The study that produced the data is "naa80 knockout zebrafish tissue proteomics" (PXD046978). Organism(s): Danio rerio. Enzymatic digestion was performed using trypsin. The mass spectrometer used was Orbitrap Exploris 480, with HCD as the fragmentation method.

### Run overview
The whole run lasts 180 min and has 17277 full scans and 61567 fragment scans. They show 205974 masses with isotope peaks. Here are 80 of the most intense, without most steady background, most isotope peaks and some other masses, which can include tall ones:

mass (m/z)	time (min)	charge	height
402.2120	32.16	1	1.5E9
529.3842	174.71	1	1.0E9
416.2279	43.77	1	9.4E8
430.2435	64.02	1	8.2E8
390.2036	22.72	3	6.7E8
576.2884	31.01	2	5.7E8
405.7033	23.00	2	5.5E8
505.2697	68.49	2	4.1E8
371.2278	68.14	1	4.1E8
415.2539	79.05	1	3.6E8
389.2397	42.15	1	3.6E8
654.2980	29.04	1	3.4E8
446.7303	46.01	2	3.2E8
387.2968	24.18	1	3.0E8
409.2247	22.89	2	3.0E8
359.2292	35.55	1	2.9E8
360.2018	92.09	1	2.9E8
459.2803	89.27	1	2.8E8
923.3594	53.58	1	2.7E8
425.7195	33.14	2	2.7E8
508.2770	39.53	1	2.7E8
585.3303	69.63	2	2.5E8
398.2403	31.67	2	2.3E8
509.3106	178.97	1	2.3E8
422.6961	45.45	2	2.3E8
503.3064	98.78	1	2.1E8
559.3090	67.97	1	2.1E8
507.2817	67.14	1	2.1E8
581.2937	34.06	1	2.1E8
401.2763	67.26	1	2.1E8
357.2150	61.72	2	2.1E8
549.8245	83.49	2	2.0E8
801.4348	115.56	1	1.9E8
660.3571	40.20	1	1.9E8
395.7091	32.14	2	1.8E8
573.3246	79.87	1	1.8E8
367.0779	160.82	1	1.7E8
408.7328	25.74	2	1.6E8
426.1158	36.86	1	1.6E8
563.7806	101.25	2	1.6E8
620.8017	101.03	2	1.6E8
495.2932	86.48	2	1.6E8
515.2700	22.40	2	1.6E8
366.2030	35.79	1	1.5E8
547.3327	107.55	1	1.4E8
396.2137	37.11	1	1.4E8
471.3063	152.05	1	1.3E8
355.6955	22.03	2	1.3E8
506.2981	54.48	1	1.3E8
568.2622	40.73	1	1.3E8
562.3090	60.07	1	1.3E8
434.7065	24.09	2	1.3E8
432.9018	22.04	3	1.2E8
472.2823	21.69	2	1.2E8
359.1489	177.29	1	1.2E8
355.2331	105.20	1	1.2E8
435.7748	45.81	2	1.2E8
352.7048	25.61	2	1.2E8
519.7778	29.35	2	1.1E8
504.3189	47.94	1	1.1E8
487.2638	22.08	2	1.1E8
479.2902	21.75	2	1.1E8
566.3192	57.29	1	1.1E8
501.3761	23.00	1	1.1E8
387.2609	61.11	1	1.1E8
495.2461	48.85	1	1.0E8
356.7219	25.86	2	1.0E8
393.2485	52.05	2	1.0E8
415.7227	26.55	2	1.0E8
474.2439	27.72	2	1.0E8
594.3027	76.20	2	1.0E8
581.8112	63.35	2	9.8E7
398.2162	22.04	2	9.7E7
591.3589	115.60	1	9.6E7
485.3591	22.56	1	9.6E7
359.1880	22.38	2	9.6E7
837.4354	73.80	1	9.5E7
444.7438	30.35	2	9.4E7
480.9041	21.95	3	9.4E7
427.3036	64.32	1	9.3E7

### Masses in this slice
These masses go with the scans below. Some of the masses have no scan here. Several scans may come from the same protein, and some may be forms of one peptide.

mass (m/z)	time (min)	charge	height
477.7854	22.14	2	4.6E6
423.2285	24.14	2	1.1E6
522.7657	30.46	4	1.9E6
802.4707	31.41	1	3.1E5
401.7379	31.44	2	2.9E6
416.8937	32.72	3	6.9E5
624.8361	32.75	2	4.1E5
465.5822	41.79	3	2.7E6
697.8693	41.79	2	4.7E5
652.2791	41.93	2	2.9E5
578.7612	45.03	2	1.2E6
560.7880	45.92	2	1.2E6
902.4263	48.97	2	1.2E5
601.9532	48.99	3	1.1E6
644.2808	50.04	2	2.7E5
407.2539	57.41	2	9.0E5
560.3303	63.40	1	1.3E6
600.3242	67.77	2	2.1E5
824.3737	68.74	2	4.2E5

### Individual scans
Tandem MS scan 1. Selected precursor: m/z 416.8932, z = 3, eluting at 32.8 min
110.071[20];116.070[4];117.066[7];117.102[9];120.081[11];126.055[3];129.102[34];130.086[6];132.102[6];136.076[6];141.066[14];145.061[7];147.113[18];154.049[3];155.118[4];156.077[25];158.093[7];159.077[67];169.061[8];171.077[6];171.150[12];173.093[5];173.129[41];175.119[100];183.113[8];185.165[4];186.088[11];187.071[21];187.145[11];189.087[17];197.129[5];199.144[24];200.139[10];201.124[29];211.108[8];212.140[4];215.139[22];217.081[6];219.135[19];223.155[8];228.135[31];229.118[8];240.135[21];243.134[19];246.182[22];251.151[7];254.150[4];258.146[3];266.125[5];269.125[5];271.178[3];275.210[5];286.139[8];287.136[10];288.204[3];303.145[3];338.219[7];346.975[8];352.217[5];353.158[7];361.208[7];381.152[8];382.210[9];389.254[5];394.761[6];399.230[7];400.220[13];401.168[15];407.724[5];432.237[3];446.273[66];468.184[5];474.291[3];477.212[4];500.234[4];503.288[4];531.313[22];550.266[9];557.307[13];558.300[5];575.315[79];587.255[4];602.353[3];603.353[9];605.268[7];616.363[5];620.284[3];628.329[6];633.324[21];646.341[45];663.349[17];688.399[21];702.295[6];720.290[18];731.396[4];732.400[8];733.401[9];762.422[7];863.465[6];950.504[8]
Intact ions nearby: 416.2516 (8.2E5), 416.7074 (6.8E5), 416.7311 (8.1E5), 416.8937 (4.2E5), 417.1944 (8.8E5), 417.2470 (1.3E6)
Marked peaks: 147.113 is y1 +K; 275.210 is y2 +K; 550.266 is y4 +C[Carbamidomethyl]D; 663.349 is y5 +I; 762.422 is y6 +V; 863.465 is y7 +T; 432.237 is y7^2+; 950.504 is y8 +S; 186.088 is b2 +AN; 129.102 is y1-18; 130.086 is y1-17; 169.061 is b2-17; 158.093 is a2; 271.178 is a3
Match: ANISTVIC[Carbamidomethyl]DKK
Assignment confidence: 0.90
Source protein: Long-chain-fatty-acid--CoA ligase 5 isoform X1 (acsl5, A0AC58GVC4)

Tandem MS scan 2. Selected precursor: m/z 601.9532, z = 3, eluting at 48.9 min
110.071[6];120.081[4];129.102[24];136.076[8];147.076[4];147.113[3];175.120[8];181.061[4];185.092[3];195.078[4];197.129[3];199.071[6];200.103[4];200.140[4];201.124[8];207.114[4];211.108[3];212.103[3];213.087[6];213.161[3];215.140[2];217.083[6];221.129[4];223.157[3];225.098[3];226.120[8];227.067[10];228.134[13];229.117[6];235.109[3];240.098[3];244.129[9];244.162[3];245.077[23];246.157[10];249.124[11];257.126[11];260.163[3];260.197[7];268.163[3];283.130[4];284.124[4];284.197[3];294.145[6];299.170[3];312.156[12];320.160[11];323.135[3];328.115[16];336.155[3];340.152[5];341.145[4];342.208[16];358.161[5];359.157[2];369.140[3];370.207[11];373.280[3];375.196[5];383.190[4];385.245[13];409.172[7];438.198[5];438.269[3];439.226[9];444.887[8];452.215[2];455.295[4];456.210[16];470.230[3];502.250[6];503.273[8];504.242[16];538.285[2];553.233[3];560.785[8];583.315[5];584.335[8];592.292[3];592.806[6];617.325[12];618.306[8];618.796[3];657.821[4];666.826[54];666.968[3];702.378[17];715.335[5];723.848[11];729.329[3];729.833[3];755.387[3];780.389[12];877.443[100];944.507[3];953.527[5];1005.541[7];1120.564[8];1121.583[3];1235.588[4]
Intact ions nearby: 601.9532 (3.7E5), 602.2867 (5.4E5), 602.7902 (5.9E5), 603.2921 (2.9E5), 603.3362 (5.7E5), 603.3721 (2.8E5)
Marked peaks: 175.120 is y1 +R; 246.157 is y2 +A; 375.196 is y3 +E; 504.242 is y4 +E; 617.325 is y5 +I; 780.389 is y6 +Y; 877.443 is y7 +P; 439.226 is y7^2+; 1005.541 is y8 +K; 503.273 is y8^2+; 1120.564 is y9 +D; 560.785 is y9^2+; 1235.588 is y10 +D; 618.306 is y10^2+; 666.826 is y11^2+ +P; 723.848 is y12^2+ +N; 245.077 is b2 +ED; 358.161 is b3 +I; 715.335 is b12^2+; 657.821 is y11-18^2+; 227.067 is b2-18; 340.152 is b3-18; 217.083 is a2; 185.092 is internal PD-28; 200.140 is internal IN-28; 201.124 is internal DI-28; 212.103 is internal NP; 213.087 is internal PD; 228.134 is internal IN; 229.117 is internal DI; 244.129 is internal DK; 328.115 is internal PDD; 359.157 is internal DDK; 456.210 is internal PDDK; 136.076 is Y immonium
Match: EDINPDDKPYIEEAR
Assignment confidence: 0.99
Source protein: Carboxymethylenebutenolidase homolog (cmbl, A7MBU9)

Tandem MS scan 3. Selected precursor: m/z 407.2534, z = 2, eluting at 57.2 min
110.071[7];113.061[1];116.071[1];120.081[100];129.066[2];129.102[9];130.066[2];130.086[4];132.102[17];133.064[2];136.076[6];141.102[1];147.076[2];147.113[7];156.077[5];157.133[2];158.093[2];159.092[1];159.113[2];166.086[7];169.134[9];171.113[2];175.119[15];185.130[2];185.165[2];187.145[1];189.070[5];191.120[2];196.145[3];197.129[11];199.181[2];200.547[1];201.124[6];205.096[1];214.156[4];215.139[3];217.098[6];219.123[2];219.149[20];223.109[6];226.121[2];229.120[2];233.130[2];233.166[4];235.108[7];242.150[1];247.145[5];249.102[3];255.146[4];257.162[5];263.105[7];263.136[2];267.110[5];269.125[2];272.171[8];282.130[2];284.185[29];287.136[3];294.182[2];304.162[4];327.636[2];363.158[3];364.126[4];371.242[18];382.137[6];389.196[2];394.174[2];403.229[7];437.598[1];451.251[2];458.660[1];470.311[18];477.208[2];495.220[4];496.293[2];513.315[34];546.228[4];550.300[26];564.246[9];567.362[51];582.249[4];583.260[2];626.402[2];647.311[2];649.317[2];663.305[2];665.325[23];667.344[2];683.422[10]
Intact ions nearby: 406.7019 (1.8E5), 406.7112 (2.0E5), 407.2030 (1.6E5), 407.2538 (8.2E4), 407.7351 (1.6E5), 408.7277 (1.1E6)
Marked peaks: 175.119 is y1 +R; 272.171 is y2 +P; 371.242 is y3 +V; 470.311 is y4 +V; 567.362 is y5 +P; 284.185 is y5^2+; 247.145 is b2 +VF; 158.093 is y1-17; 255.146 is y2-17; 219.149 is a2; 169.134 is internal PV-28; 197.129 is internal PV; 120.081 is F immonium
Match: VFPVVPR
Assignment confidence: 0.98
Source protein: Long-chain-fatty-acid--CoA ligase 5 isoform X1 (acsl5, A0AC58GVC4)

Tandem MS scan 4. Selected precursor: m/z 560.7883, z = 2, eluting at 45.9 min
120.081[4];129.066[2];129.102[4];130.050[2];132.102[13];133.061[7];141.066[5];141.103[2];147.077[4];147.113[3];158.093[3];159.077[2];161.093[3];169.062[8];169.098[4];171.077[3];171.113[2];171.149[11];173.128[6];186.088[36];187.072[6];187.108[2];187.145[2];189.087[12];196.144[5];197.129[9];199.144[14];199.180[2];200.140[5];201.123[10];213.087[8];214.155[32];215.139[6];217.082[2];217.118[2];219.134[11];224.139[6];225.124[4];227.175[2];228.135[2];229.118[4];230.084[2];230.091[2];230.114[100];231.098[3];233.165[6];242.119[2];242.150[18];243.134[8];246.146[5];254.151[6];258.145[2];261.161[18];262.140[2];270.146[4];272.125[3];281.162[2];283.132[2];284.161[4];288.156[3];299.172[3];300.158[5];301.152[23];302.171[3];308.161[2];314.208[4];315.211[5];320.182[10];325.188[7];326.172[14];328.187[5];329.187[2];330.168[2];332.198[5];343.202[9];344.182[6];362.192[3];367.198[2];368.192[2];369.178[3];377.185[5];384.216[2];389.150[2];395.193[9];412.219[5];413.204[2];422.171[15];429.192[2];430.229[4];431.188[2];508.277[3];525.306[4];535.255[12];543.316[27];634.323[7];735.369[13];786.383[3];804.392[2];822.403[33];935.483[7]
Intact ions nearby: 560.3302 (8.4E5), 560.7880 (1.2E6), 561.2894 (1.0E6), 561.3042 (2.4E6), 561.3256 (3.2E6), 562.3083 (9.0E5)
Against scan 1, the neutral mass is about 128.10 Da lighter. The peaks in common include that scan's b2 and y1. Moved by the same mass, divided by the ion's charge: that scan's y4 to 422.171 (y3 here), y5 to 535.255 (y4 here), y6 to 634.323 (y5 here), y7 to 735.369 (y6 here), y7^2+ to 368.192 (y6^2+ here).
Marked peaks: 147.113 is y1 +K; 262.140 is y2 +D; 422.171 is y3 +C[Carbamidomethyl]; 535.255 is y4 +I; 634.323 is y5 +V; 735.369 is y6 +T; 368.192 is y6^2+; 822.403 is y7 +S; 935.483 is y8 +I; 186.088 is b2 +AN; 299.172 is b3 +I; 129.102 is y1-18; 804.392 is y7-18; 169.062 is b2-17; 281.162 is b3-18; 369.178 is b4-17; 158.093 is a2; 270.146 is internal STV-18; 284.161 is internal IST-18; 288.156 is internal STV; 302.171 is internal IST; 314.208 is internal TVI; 389.150 is internal IC[Carbamidomethyl]D
Match: ANISTVIC[Carbamidomethyl]DK
Assignment confidence: 0.99
Source protein: Long-chain-fatty-acid--CoA ligase 5 isoform X1 (acsl5, A0AC58GVC4)

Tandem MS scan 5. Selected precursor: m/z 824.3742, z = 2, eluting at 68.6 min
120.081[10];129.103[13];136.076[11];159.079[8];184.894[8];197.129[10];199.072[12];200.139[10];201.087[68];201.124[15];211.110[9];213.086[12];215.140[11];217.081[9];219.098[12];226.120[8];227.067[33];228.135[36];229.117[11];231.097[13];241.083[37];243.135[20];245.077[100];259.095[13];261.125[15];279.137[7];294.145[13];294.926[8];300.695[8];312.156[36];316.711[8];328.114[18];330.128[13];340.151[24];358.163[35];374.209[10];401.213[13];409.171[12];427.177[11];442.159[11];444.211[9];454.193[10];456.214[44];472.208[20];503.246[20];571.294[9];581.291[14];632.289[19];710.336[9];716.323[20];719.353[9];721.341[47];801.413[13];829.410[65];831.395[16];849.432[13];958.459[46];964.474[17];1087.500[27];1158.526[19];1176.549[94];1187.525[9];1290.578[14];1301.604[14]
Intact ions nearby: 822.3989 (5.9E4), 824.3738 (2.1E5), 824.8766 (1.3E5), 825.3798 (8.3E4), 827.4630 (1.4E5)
Compared with scan 2, this peptide measures about 156.10 Da lighter. The peaks in common include that scan's b2 and b3. Moved by the same mass: that scan's y3 to 219.098 (y2 here), y7 to 721.341 (y6 here), y8 to 849.432 (y7 here), y9 to 964.474 (y8 here).
Marked peaks: 219.098 is y2 +EA; 721.341 is y6; 849.432 is y7 +K; 964.474 is y8 +D; 1176.549 is y10 +PD; 1290.578 is y11 +N; 245.077 is b2 +ED; 358.163 is b3 +I; 472.208 is b4 +N; 1187.525 is b10; 201.087 is y2-18; 330.128 is y3-18; 1158.526 is y10-18; 227.067 is b2-18; 340.151 is b3-18; 454.193 is b4-18; 217.081 is a2; 444.211 is a4; 200.139 is internal IN-28; 201.124 is internal DI-28; 213.086 is internal PD; 215.140 is internal IE-28; 228.135 is internal IN; 229.117 is internal DI; 231.097 is internal EE-28; 241.083 is internal EE-18; 243.135 is internal IE; 259.095 is internal EE; 261.125 is internal PY; 328.114 is internal PDD; 374.209 is internal PYI; 442.159 is internal NPDD; 716.323 is internal PDDKPY; 136.076 is Y immonium
Match: EDINPDDKPYIEEA
Assignment confidence: 0.99
Source protein: Carboxymethylenebutenolidase homolog (cmbl, A7MBU9)

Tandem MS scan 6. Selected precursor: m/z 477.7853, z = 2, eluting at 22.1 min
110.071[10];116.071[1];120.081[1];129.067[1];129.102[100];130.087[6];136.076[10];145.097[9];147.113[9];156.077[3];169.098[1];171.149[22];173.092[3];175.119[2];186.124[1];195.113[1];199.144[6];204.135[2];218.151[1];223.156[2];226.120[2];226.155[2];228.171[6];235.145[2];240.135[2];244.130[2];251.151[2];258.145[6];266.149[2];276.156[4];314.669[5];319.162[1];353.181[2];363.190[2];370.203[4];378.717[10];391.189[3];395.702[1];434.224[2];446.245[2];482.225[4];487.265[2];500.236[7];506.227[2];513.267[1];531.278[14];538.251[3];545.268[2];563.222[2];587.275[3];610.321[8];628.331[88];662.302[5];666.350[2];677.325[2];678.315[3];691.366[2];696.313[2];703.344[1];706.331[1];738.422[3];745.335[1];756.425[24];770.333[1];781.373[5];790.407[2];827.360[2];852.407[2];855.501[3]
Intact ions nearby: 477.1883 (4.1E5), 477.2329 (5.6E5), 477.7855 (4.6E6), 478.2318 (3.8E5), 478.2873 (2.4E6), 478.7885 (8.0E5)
Marked peaks: 147.113 is y1 +K; 276.156 is y2 +E; 363.190 is y3 +S; 434.224 is y4 +A; 531.278 is y5 +P; 628.331 is y6 +P; 314.669 is y6^2+; 756.425 is y7 +K; 378.717 is y7^2+; 855.501 is y8 +V; 199.144 is b2 +VV; 129.102 is y1-18; 130.087 is y1-17; 258.145 is y2-18; 513.267 is y5-18; 610.321 is y6-18; 738.422 is y7-18; 370.203 is y7-17^2+; 204.135 is b4-17^2+; 171.149 is a2; 169.098 is internal PA; 195.113 is internal PP; 226.155 is internal KP; 228.171 is internal VK; 266.149 is internal PPA; 353.181 is internal PPAS; 482.225 is internal PPASE
Match: VVKPPASEK
Assignment confidence: 0.99
Source protein: Carboxymethylenebutenolidase homolog (cmbl, A7MBU9)

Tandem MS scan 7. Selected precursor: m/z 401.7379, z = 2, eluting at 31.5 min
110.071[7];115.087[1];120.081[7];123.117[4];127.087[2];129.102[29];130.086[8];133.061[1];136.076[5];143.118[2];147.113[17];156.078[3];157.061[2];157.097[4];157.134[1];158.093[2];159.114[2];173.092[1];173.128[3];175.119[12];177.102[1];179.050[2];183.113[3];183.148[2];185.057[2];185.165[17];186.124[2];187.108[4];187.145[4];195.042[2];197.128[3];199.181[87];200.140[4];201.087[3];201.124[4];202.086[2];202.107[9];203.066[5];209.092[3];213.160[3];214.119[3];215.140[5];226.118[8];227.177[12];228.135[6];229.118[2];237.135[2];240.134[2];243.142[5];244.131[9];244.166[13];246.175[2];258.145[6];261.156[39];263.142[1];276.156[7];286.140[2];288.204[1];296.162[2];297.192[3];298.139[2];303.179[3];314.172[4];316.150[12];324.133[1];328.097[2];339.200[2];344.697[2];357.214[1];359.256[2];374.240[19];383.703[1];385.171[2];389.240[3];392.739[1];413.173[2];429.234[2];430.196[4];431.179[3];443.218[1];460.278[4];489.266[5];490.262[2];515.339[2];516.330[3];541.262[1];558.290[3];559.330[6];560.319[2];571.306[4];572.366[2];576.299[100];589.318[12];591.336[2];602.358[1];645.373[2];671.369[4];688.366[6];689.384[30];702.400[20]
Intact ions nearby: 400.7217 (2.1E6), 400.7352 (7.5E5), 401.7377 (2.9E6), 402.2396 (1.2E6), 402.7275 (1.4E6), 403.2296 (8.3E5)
Marked peaks: 147.113 is y1 +K; 261.156 is y2 +N; 374.240 is y3 +L; 489.266 is y4 +D; 576.299 is y5 +S; 689.384 is y6 +I; 227.177 is b2 +II; 429.234 is b4 +SD; 129.102 is y1-18; 130.086 is y1-17; 244.131 is y2-17; 357.214 is y3-17; 558.290 is y5-18; 671.369 is y6-18; 199.181 is a2; 173.128 is internal IS-28; 183.113 is internal IS-18; 185.057 is internal SD-18; 200.140 is internal LN-28; 201.124 is internal IS; 203.066 is internal SD; 228.135 is internal LN; 229.118 is internal DL; 298.139 is internal ISD-18; 316.150 is internal ISD; 430.196 is internal SDLN
Match: IISDLNK
Assignment confidence: 0.95
Source protein: Long-chain-fatty-acid--CoA ligase 5 isoform X1 (acsl5, A0AC58GVC4)

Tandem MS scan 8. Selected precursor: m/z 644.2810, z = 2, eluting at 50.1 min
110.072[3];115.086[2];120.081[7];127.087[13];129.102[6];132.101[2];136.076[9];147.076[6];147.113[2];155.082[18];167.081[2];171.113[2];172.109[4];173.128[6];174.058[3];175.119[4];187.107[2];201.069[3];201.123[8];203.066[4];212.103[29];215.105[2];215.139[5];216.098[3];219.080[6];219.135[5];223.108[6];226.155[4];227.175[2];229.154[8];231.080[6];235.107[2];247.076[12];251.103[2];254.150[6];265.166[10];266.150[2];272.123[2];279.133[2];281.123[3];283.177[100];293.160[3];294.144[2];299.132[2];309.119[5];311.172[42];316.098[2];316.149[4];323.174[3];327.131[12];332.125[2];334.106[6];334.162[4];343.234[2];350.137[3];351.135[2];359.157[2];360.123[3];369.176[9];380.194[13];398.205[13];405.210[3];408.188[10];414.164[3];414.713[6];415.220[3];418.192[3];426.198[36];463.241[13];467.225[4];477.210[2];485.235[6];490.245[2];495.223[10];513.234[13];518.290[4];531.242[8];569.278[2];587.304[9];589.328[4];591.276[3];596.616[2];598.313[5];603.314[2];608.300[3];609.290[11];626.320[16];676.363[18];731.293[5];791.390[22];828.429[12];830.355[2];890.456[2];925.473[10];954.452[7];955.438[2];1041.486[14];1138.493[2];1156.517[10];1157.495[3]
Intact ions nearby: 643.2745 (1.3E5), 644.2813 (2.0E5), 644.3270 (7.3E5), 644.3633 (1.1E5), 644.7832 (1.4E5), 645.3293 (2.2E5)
Marked peaks: 175.119 is y1 +R; 405.210 is y3 +TE; 518.290 is y4 +L; 589.328 is y5 +A; 676.363 is y6 +S; 791.390 is y7 +D; 954.452 is y8 +Y; 1041.486 is y9 +S; 1156.517 is y10 +D; 247.076 is b2 +MD; 334.106 is b3 +S; 1138.493 is y10-18; 316.098 is b3-18; 219.080 is a2; 136.076 is Y immonium
Match: MDSYDSALTER
Assignment confidence: 0.99
Source protein: Long-chain-fatty-acid--CoA ligase 5 isoform X1 (acsl5, A0AC58GVC4)

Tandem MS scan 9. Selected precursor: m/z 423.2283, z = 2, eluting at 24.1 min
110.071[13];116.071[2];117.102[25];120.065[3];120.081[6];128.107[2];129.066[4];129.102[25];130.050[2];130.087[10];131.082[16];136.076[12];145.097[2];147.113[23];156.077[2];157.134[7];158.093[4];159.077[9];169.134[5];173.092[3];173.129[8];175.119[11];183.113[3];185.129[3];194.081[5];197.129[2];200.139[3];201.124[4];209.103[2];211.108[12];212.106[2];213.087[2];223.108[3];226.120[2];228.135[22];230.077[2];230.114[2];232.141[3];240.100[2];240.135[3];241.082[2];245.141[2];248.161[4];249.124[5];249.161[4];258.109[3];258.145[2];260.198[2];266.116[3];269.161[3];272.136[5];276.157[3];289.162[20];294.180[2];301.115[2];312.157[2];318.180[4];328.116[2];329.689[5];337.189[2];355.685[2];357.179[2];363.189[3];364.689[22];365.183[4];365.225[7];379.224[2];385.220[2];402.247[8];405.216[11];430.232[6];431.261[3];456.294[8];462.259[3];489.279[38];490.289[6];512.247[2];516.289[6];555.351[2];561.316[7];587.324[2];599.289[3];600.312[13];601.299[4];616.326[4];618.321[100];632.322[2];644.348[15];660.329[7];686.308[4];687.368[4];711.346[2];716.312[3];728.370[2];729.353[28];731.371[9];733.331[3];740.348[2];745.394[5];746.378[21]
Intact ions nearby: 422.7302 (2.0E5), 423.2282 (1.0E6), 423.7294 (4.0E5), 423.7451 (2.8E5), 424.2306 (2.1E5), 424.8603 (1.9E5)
Marked peaks: 175.119 is y1 +R; 232.141 is y2 +G; 289.162 is y3 +G; 402.247 is y4 +L; 489.279 is y5 +S; 245.141 is y5^2+; 618.321 is y6 +E; 746.378 is y7 +Q; 228.135 is b2 +VQ; 357.179 is b3 +E; 158.093 is y1-17; 272.136 is y3-17; 385.220 is y4-17; 600.312 is y6-18; 601.299 is y6-17; 728.370 is y7-18; 729.353 is y7-17; 364.689 is y7-18^2+; 365.183 is y7-17^2+; 211.108 is b2-17; 200.139 is a2; 173.129 is internal SL-28; 183.113 is internal SL-18; 201.124 is internal SL; 230.114 is internal QE-28; 240.100 is internal QE-18; 240.135 is internal SLG-18; 258.109 is internal QE; 258.145 is internal SLG
Match: VQESLGGR
Assignment confidence: 0.99
Source protein: Long-chain-fatty-acid--CoA ligase 5 isoform X1 (acsl5, A0AC58GVC4)

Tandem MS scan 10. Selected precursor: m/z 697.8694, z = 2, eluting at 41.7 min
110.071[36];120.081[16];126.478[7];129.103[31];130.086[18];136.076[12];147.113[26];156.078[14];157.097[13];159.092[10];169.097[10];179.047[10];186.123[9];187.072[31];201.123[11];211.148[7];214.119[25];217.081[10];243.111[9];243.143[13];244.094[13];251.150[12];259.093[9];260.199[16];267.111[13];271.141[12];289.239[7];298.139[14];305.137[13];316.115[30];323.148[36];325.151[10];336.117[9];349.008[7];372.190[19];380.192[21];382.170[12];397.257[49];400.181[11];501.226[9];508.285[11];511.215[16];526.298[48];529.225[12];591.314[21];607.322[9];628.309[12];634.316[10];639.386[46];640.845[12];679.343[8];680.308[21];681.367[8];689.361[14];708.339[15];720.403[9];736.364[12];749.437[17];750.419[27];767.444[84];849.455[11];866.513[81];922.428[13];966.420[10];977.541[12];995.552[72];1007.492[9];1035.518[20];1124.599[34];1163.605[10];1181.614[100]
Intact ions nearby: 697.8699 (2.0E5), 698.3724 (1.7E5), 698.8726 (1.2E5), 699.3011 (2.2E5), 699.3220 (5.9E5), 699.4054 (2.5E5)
Marked peaks: 147.113 is y1 +K; 260.199 is y2 +I; 397.257 is y3 +H; 526.298 is y4 +E; 639.386 is y5 +I; 767.444 is y6 +Q; 866.513 is y7 +V; 995.552 is y8 +E; 1124.599 is y9 +E; 1181.614 is y10 +G; 591.314 is y10^2+; 640.845 is y11^2+ +V; 214.119 is b3 +GGV; 271.141 is b4 +G; 400.181 is b5 +E; 529.225 is b6 +E; 129.103 is y1-18; 130.086 is y1-17; 508.285 is y4-18; 749.437 is y6-18; 750.419 is y6-17; 977.541 is y8-18; 1163.605 is y10-18; 382.170 is b5-18; 511.215 is b6-18; 186.123 is a3; 243.143 is a4; 372.190 is a5; 689.361 is p-17^2+; 157.097 is internal GV; 187.072 is internal GE; 251.150 is internal HI; 259.093 is internal EE; 267.111 is internal EH; 316.115 is internal GEE; 380.192 is internal IEH; 110.071 is H immonium
Match: GGVGEEVQIEHIK
Assignment confidence: 0.99
Source protein: Carboxymethylenebutenolidase homolog (cmbl, A7MBU9)

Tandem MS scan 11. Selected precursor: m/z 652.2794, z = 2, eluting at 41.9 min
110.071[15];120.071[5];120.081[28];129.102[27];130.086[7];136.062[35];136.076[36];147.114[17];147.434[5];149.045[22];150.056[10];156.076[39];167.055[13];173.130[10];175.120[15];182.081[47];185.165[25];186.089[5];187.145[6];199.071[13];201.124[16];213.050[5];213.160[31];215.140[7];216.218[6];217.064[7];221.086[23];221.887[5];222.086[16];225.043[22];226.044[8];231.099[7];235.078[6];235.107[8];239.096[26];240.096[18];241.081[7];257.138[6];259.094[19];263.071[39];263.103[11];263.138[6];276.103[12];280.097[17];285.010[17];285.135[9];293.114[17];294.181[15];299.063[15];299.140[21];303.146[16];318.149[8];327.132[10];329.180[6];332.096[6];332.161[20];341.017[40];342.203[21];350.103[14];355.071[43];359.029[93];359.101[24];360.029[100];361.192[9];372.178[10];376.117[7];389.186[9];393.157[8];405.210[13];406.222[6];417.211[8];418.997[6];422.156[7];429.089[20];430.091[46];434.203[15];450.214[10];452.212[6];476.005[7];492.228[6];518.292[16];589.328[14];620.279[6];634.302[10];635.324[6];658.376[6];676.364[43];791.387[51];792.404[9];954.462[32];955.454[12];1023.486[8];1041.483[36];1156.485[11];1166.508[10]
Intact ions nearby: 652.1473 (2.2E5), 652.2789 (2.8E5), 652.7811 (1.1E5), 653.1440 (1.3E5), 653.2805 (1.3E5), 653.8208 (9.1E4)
Relative to scan 8, this peptide measures about 16.00 Da heavier. Recurring here: scan 8's y1, y3, y4, y5, y6, y7, y8 and y9. Shifted by that mass: scan 8's b2 to 263.071, b3 to 350.103.
Marked peaks: 175.120 is y1 +R; 405.210 is y3 +TE; 518.292 is y4 +L; 589.328 is y5 +A; 676.364 is y6 +S; 791.387 is y7 +D; 954.462 is y8 +Y; 1041.483 is y9 +S; 263.071 is b2 +M[Oxidation]D; 350.103 is b3 +S; 1023.486 is y9-18; 199.071 is b2-64; 332.096 is b3-18; 235.078 is a2; 620.279 is p-64^2+; 136.076 is Y immonium
Match: M[Oxidation]DSYDSALTER
Assignment confidence: 0.99
Source protein: Long-chain-fatty-acid--CoA ligase 5 isoform X1 (acsl5, A0AC58GVC4)

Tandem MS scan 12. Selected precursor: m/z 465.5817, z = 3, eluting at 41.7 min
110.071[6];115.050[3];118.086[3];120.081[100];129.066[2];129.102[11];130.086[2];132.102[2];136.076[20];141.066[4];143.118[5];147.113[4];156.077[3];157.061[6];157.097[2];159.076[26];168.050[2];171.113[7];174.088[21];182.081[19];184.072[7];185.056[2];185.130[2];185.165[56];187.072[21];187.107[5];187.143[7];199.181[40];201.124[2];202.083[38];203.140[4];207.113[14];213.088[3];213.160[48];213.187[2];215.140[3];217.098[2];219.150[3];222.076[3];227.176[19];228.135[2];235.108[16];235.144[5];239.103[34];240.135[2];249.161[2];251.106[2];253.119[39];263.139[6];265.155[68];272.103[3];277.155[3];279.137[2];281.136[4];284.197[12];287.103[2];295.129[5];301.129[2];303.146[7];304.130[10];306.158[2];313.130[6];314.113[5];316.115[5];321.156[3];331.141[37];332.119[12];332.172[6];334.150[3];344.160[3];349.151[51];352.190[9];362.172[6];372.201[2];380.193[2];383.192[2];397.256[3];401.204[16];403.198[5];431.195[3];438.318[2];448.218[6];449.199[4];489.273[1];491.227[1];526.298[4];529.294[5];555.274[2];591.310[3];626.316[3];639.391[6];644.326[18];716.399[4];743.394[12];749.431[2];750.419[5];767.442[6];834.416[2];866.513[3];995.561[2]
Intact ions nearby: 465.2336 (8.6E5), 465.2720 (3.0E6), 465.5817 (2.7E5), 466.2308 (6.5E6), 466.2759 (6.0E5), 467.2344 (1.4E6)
The same neutral mass as scan 10, at another charge and at about the same time. The peaks in common include scan 10's y1, y3, y4, y5, y6, y7, y8 and y10^2+.
Marked peaks: 147.113 is y1 +K; 397.256 is y3 +HI; 526.298 is y4 +E; 639.391 is y5 +I; 767.442 is y6 +Q; 866.513 is y7 +V; 995.561 is y8 +E; 591.310 is y10^2+ +GE; 115.050 is b2 +GG; 129.102 is y1-18; 130.086 is y1-17; 749.431 is y6-18; 750.419 is y6-17; 489.273 is y8-18^2+; 110.071 is H immonium
Match: GGVGEEVQIEHIK
Assignment confidence: 0.90
Source protein: Carboxymethylenebutenolidase homolog (cmbl, A7MBU9)

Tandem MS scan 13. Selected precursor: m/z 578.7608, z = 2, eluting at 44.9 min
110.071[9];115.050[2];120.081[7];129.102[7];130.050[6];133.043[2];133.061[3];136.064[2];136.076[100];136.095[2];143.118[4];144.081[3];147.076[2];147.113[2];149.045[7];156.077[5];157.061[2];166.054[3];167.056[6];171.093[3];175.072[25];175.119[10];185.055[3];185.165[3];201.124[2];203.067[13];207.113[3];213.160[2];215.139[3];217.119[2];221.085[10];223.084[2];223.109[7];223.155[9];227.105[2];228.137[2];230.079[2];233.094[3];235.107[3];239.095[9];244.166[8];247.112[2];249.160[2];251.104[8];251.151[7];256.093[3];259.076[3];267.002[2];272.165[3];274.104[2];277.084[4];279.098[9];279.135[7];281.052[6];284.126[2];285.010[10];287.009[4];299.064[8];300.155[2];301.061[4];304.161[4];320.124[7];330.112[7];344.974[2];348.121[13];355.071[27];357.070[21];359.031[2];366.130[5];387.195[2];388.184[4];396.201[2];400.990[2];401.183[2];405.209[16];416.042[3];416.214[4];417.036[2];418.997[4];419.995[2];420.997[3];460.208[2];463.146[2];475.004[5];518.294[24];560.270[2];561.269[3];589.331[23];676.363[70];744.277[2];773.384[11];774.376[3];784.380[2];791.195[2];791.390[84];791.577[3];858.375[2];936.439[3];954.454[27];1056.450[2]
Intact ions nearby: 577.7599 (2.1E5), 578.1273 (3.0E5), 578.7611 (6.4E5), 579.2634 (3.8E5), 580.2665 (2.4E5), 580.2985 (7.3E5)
Compared with scan 8, the neutral mass is about 131.04 Da lighter. The peaks in common include that scan's y1, y3, y4, y5, y6, y7 and y8. Shifted by that mass: scan 8's b3 to 203.067 (b2 here).
Marked peaks: 175.119 is y1 +R; 304.161 is y2 +E; 405.209 is y3 +T; 518.294 is y4 +L; 589.331 is y5 +A; 676.363 is y6 +S; 791.390 is y7 +D; 396.201 is y7^2+; 954.454 is y8 +Y; 203.067 is b2 +DS; 366.130 is b3 +Y; 388.184 is y3-17; 773.384 is y7-18; 936.439 is y8-18; 185.055 is b2-18; 348.121 is b3-18; 463.146 is b4-18; 175.072 is a2; 215.139 is internal LT; 223.109 is internal SY-28; 233.094 is internal SY-18; 251.104 is internal SY; 256.093 is internal DSA-18; 274.104 is internal DSA; 279.098 is internal YD; 136.076 is Y immonium
Match: DSYDSALTER
Assignment confidence: 0.99
Source protein: Long-chain-fatty-acid--CoA ligase 5 isoform X1 (acsl5, A0AC58GVC4)

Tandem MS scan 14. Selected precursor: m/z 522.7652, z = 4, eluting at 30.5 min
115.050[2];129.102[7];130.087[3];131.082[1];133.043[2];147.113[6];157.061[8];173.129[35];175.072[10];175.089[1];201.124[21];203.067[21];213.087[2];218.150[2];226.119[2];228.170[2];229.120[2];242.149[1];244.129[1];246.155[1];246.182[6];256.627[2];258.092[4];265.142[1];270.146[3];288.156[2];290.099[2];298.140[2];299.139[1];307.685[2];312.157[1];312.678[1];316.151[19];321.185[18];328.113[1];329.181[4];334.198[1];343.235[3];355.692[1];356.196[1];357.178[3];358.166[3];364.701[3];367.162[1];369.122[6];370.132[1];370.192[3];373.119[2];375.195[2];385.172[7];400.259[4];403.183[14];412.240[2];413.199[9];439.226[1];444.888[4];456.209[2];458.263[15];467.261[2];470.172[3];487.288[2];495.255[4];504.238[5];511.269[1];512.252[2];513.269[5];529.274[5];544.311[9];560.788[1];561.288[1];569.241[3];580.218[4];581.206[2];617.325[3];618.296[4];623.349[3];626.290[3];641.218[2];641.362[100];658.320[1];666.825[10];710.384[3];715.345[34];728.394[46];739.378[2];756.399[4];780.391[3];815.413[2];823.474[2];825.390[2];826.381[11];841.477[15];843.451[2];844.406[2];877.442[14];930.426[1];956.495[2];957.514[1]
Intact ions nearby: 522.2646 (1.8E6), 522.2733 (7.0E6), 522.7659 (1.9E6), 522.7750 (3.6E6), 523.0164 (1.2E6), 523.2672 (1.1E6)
Relative to scan 2, the neutral mass is about 284.19 Da heavier. The peaks in common include that scan's y4, y5, y6, y7, y7^2+, y9^2+, y10^2+ and y11^2+. Shifted by that mass: that scan's b2 to 529.274 (b4 here).
Marked peaks: 246.155 is y2 +AR; 375.195 is y3 +E; 504.238 is y4 +E; 617.325 is y5 +I; 780.391 is y6 +Y; 877.442 is y7 +P; 439.226 is y7^2+; 560.788 is y9^2+ +DK; 618.296 is y10^2+ +D; 666.825 is y11^2+ +P; 444.888 is y11^3+; 529.274 is b4; 265.142 is b4^2+; 756.399 is b6 +IN; 358.166 is y3-17; 658.320 is y11-17^2+; 715.345 is y12-17^2+; 511.269 is b4-18; 512.252 is b4-17; 256.627 is b4-17^2+; 312.678 is b5-18^2+; 739.378 is b6-17; 370.192 is b6-17^2+; 561.288 is y9^2+ 13C
Match: KREDINPDDKPYIEEAR
Assignment confidence: 0.99
Source protein: Carboxymethylenebutenolidase homolog (cmbl, A7MBU9)

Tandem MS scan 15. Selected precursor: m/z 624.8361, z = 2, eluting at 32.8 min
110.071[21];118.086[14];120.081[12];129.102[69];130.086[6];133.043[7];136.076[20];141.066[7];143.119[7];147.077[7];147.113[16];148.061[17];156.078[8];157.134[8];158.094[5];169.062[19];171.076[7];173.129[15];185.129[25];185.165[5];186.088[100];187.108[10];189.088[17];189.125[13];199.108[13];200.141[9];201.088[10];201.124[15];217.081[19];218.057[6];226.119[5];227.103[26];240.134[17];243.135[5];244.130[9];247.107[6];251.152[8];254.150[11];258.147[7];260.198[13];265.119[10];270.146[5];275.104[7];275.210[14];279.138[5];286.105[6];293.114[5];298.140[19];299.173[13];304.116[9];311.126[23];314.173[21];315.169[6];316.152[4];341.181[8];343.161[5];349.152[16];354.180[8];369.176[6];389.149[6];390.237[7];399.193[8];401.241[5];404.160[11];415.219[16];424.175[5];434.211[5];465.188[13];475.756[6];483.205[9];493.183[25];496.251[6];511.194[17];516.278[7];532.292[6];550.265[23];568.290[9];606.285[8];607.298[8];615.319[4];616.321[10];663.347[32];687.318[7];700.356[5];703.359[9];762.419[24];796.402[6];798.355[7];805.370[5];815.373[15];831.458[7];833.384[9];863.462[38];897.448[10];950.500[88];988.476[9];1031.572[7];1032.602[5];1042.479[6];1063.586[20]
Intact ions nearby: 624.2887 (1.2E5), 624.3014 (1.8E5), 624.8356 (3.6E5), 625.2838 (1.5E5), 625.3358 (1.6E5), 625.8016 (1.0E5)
Same neutral mass as scan 1, at another charge and at about the same time. The peaks in common include that scan's b2, y1, y2, y4, y5, y6, y7 and y8.
Marked peaks: 147.113 is y1 +K; 275.210 is y2 +K; 390.237 is y3 +D; 550.265 is y4 +C[Carbamidomethyl]; 663.347 is y5 +I; 762.419 is y6 +V; 863.462 is y7 +T; 950.500 is y8 +S; 475.756 is y8^2+; 1063.586 is y9 +I; 532.292 is y9^2+; 186.088 is b2 +AN; 299.173 is b3 +I; 129.102 is y1-18; 130.086 is y1-17; 169.062 is b2-17; 369.176 is b4-17; 158.094 is a2; 616.321 is p-17^2+; 315.169 is internal NIS; 389.149 is internal IC[Carbamidomethyl]D; 401.241 is internal ISTV; 404.160 is internal C[Carbamidomethyl]DK; 133.043 is C(cam) immonium
Match: ANISTVIC[Carbamidomethyl]DKK
Assignment confidence: 0.99
Source protein: Long-chain-fatty-acid--CoA ligase 5 isoform X1 (acsl5, A0AC58GVC4)

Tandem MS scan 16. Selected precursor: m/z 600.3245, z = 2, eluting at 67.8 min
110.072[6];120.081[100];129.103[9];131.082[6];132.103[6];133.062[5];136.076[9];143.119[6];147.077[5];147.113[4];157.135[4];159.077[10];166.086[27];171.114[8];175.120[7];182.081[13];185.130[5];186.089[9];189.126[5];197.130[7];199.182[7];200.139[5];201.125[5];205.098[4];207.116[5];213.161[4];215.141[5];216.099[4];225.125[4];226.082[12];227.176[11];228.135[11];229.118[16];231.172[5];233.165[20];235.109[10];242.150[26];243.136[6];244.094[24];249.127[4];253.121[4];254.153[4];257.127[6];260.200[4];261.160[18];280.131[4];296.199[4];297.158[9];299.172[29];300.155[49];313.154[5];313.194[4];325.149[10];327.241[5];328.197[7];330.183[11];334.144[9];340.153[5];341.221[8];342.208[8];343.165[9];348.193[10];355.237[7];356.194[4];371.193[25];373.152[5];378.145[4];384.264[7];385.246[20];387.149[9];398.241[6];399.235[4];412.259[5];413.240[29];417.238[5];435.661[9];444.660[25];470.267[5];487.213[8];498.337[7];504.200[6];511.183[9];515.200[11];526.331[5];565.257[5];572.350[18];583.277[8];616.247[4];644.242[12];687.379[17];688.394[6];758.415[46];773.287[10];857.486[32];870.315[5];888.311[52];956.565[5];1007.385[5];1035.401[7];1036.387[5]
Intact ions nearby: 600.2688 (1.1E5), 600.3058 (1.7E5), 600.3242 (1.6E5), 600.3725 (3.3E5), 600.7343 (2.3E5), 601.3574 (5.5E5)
Marked peaks: 175.120 is y1 +R; 572.350 is y6; 687.379 is y7 +D; 758.415 is y8 +A; 857.486 is y9 +V; 956.565 is y10 +V; 244.094 is b2 +EN; 343.165 is b3 +V; 371.193 is y8-17^2+; 470.267 is y10-17^2+; 226.082 is b2-18; 325.149 is b3-18; 216.099 is a2
Match: ENVVADAAGVVR
Assignment confidence: 0.99
Source protein: Long-chain-fatty-acid--CoA ligase 5 isoform X1 (acsl5, A0AC58GVC4)

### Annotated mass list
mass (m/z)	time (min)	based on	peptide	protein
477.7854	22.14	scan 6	VVKPPASEK	cmbl
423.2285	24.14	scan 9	VQESLGGR	acsl5
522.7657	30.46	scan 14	KREDINPDDKPYIEEAR	cmbl
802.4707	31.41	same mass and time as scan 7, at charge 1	IISDLNK	acsl5
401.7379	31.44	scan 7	IISDLNK	acsl5
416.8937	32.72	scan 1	ANISTVIC[Carbamidomethyl]DKK	acsl5
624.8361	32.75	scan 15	ANISTVIC[Carbamidomethyl]DKK	acsl5
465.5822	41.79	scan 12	GGVGEEVQIEHIK	cmbl
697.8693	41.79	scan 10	GGVGEEVQIEHIK	cmbl
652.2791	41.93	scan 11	M[Oxidation]DSYDSALTER	acsl5
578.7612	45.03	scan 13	DSYDSALTER	acsl5
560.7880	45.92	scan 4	ANISTVIC[Carbamidomethyl]DK	acsl5
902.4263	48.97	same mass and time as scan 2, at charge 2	EDINPDDKPYIEEAR	cmbl
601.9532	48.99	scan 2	EDINPDDKPYIEEAR	cmbl
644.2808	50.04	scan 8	MDSYDSALTER	acsl5
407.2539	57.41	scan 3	VFPVVPR	acsl5
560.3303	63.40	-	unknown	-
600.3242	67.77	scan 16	ENVVADAAGVVR	acsl5
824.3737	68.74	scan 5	EDINPDDKPYIEEA	cmbl

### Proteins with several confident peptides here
- Scans 1, 3, 4, 7, 8, 9, 11, 13, 15 and 16: 8 peptides of Long-chain-fatty-acid--CoA ligase 5 isoform X1 (acsl5, A0AC58GVC4). These scans cover residues 178-188, 212-222, 276-287, 347-353, 405-412 and 619-625 of its 681 residues.
- Scans 2, 5, 6, 10, 12 and 14: 5 peptides of Carboxymethylenebutenolidase homolog (cmbl, A7MBU9). These scans cover residues 19-31, 34-42 and 217-233 of its 244 residues.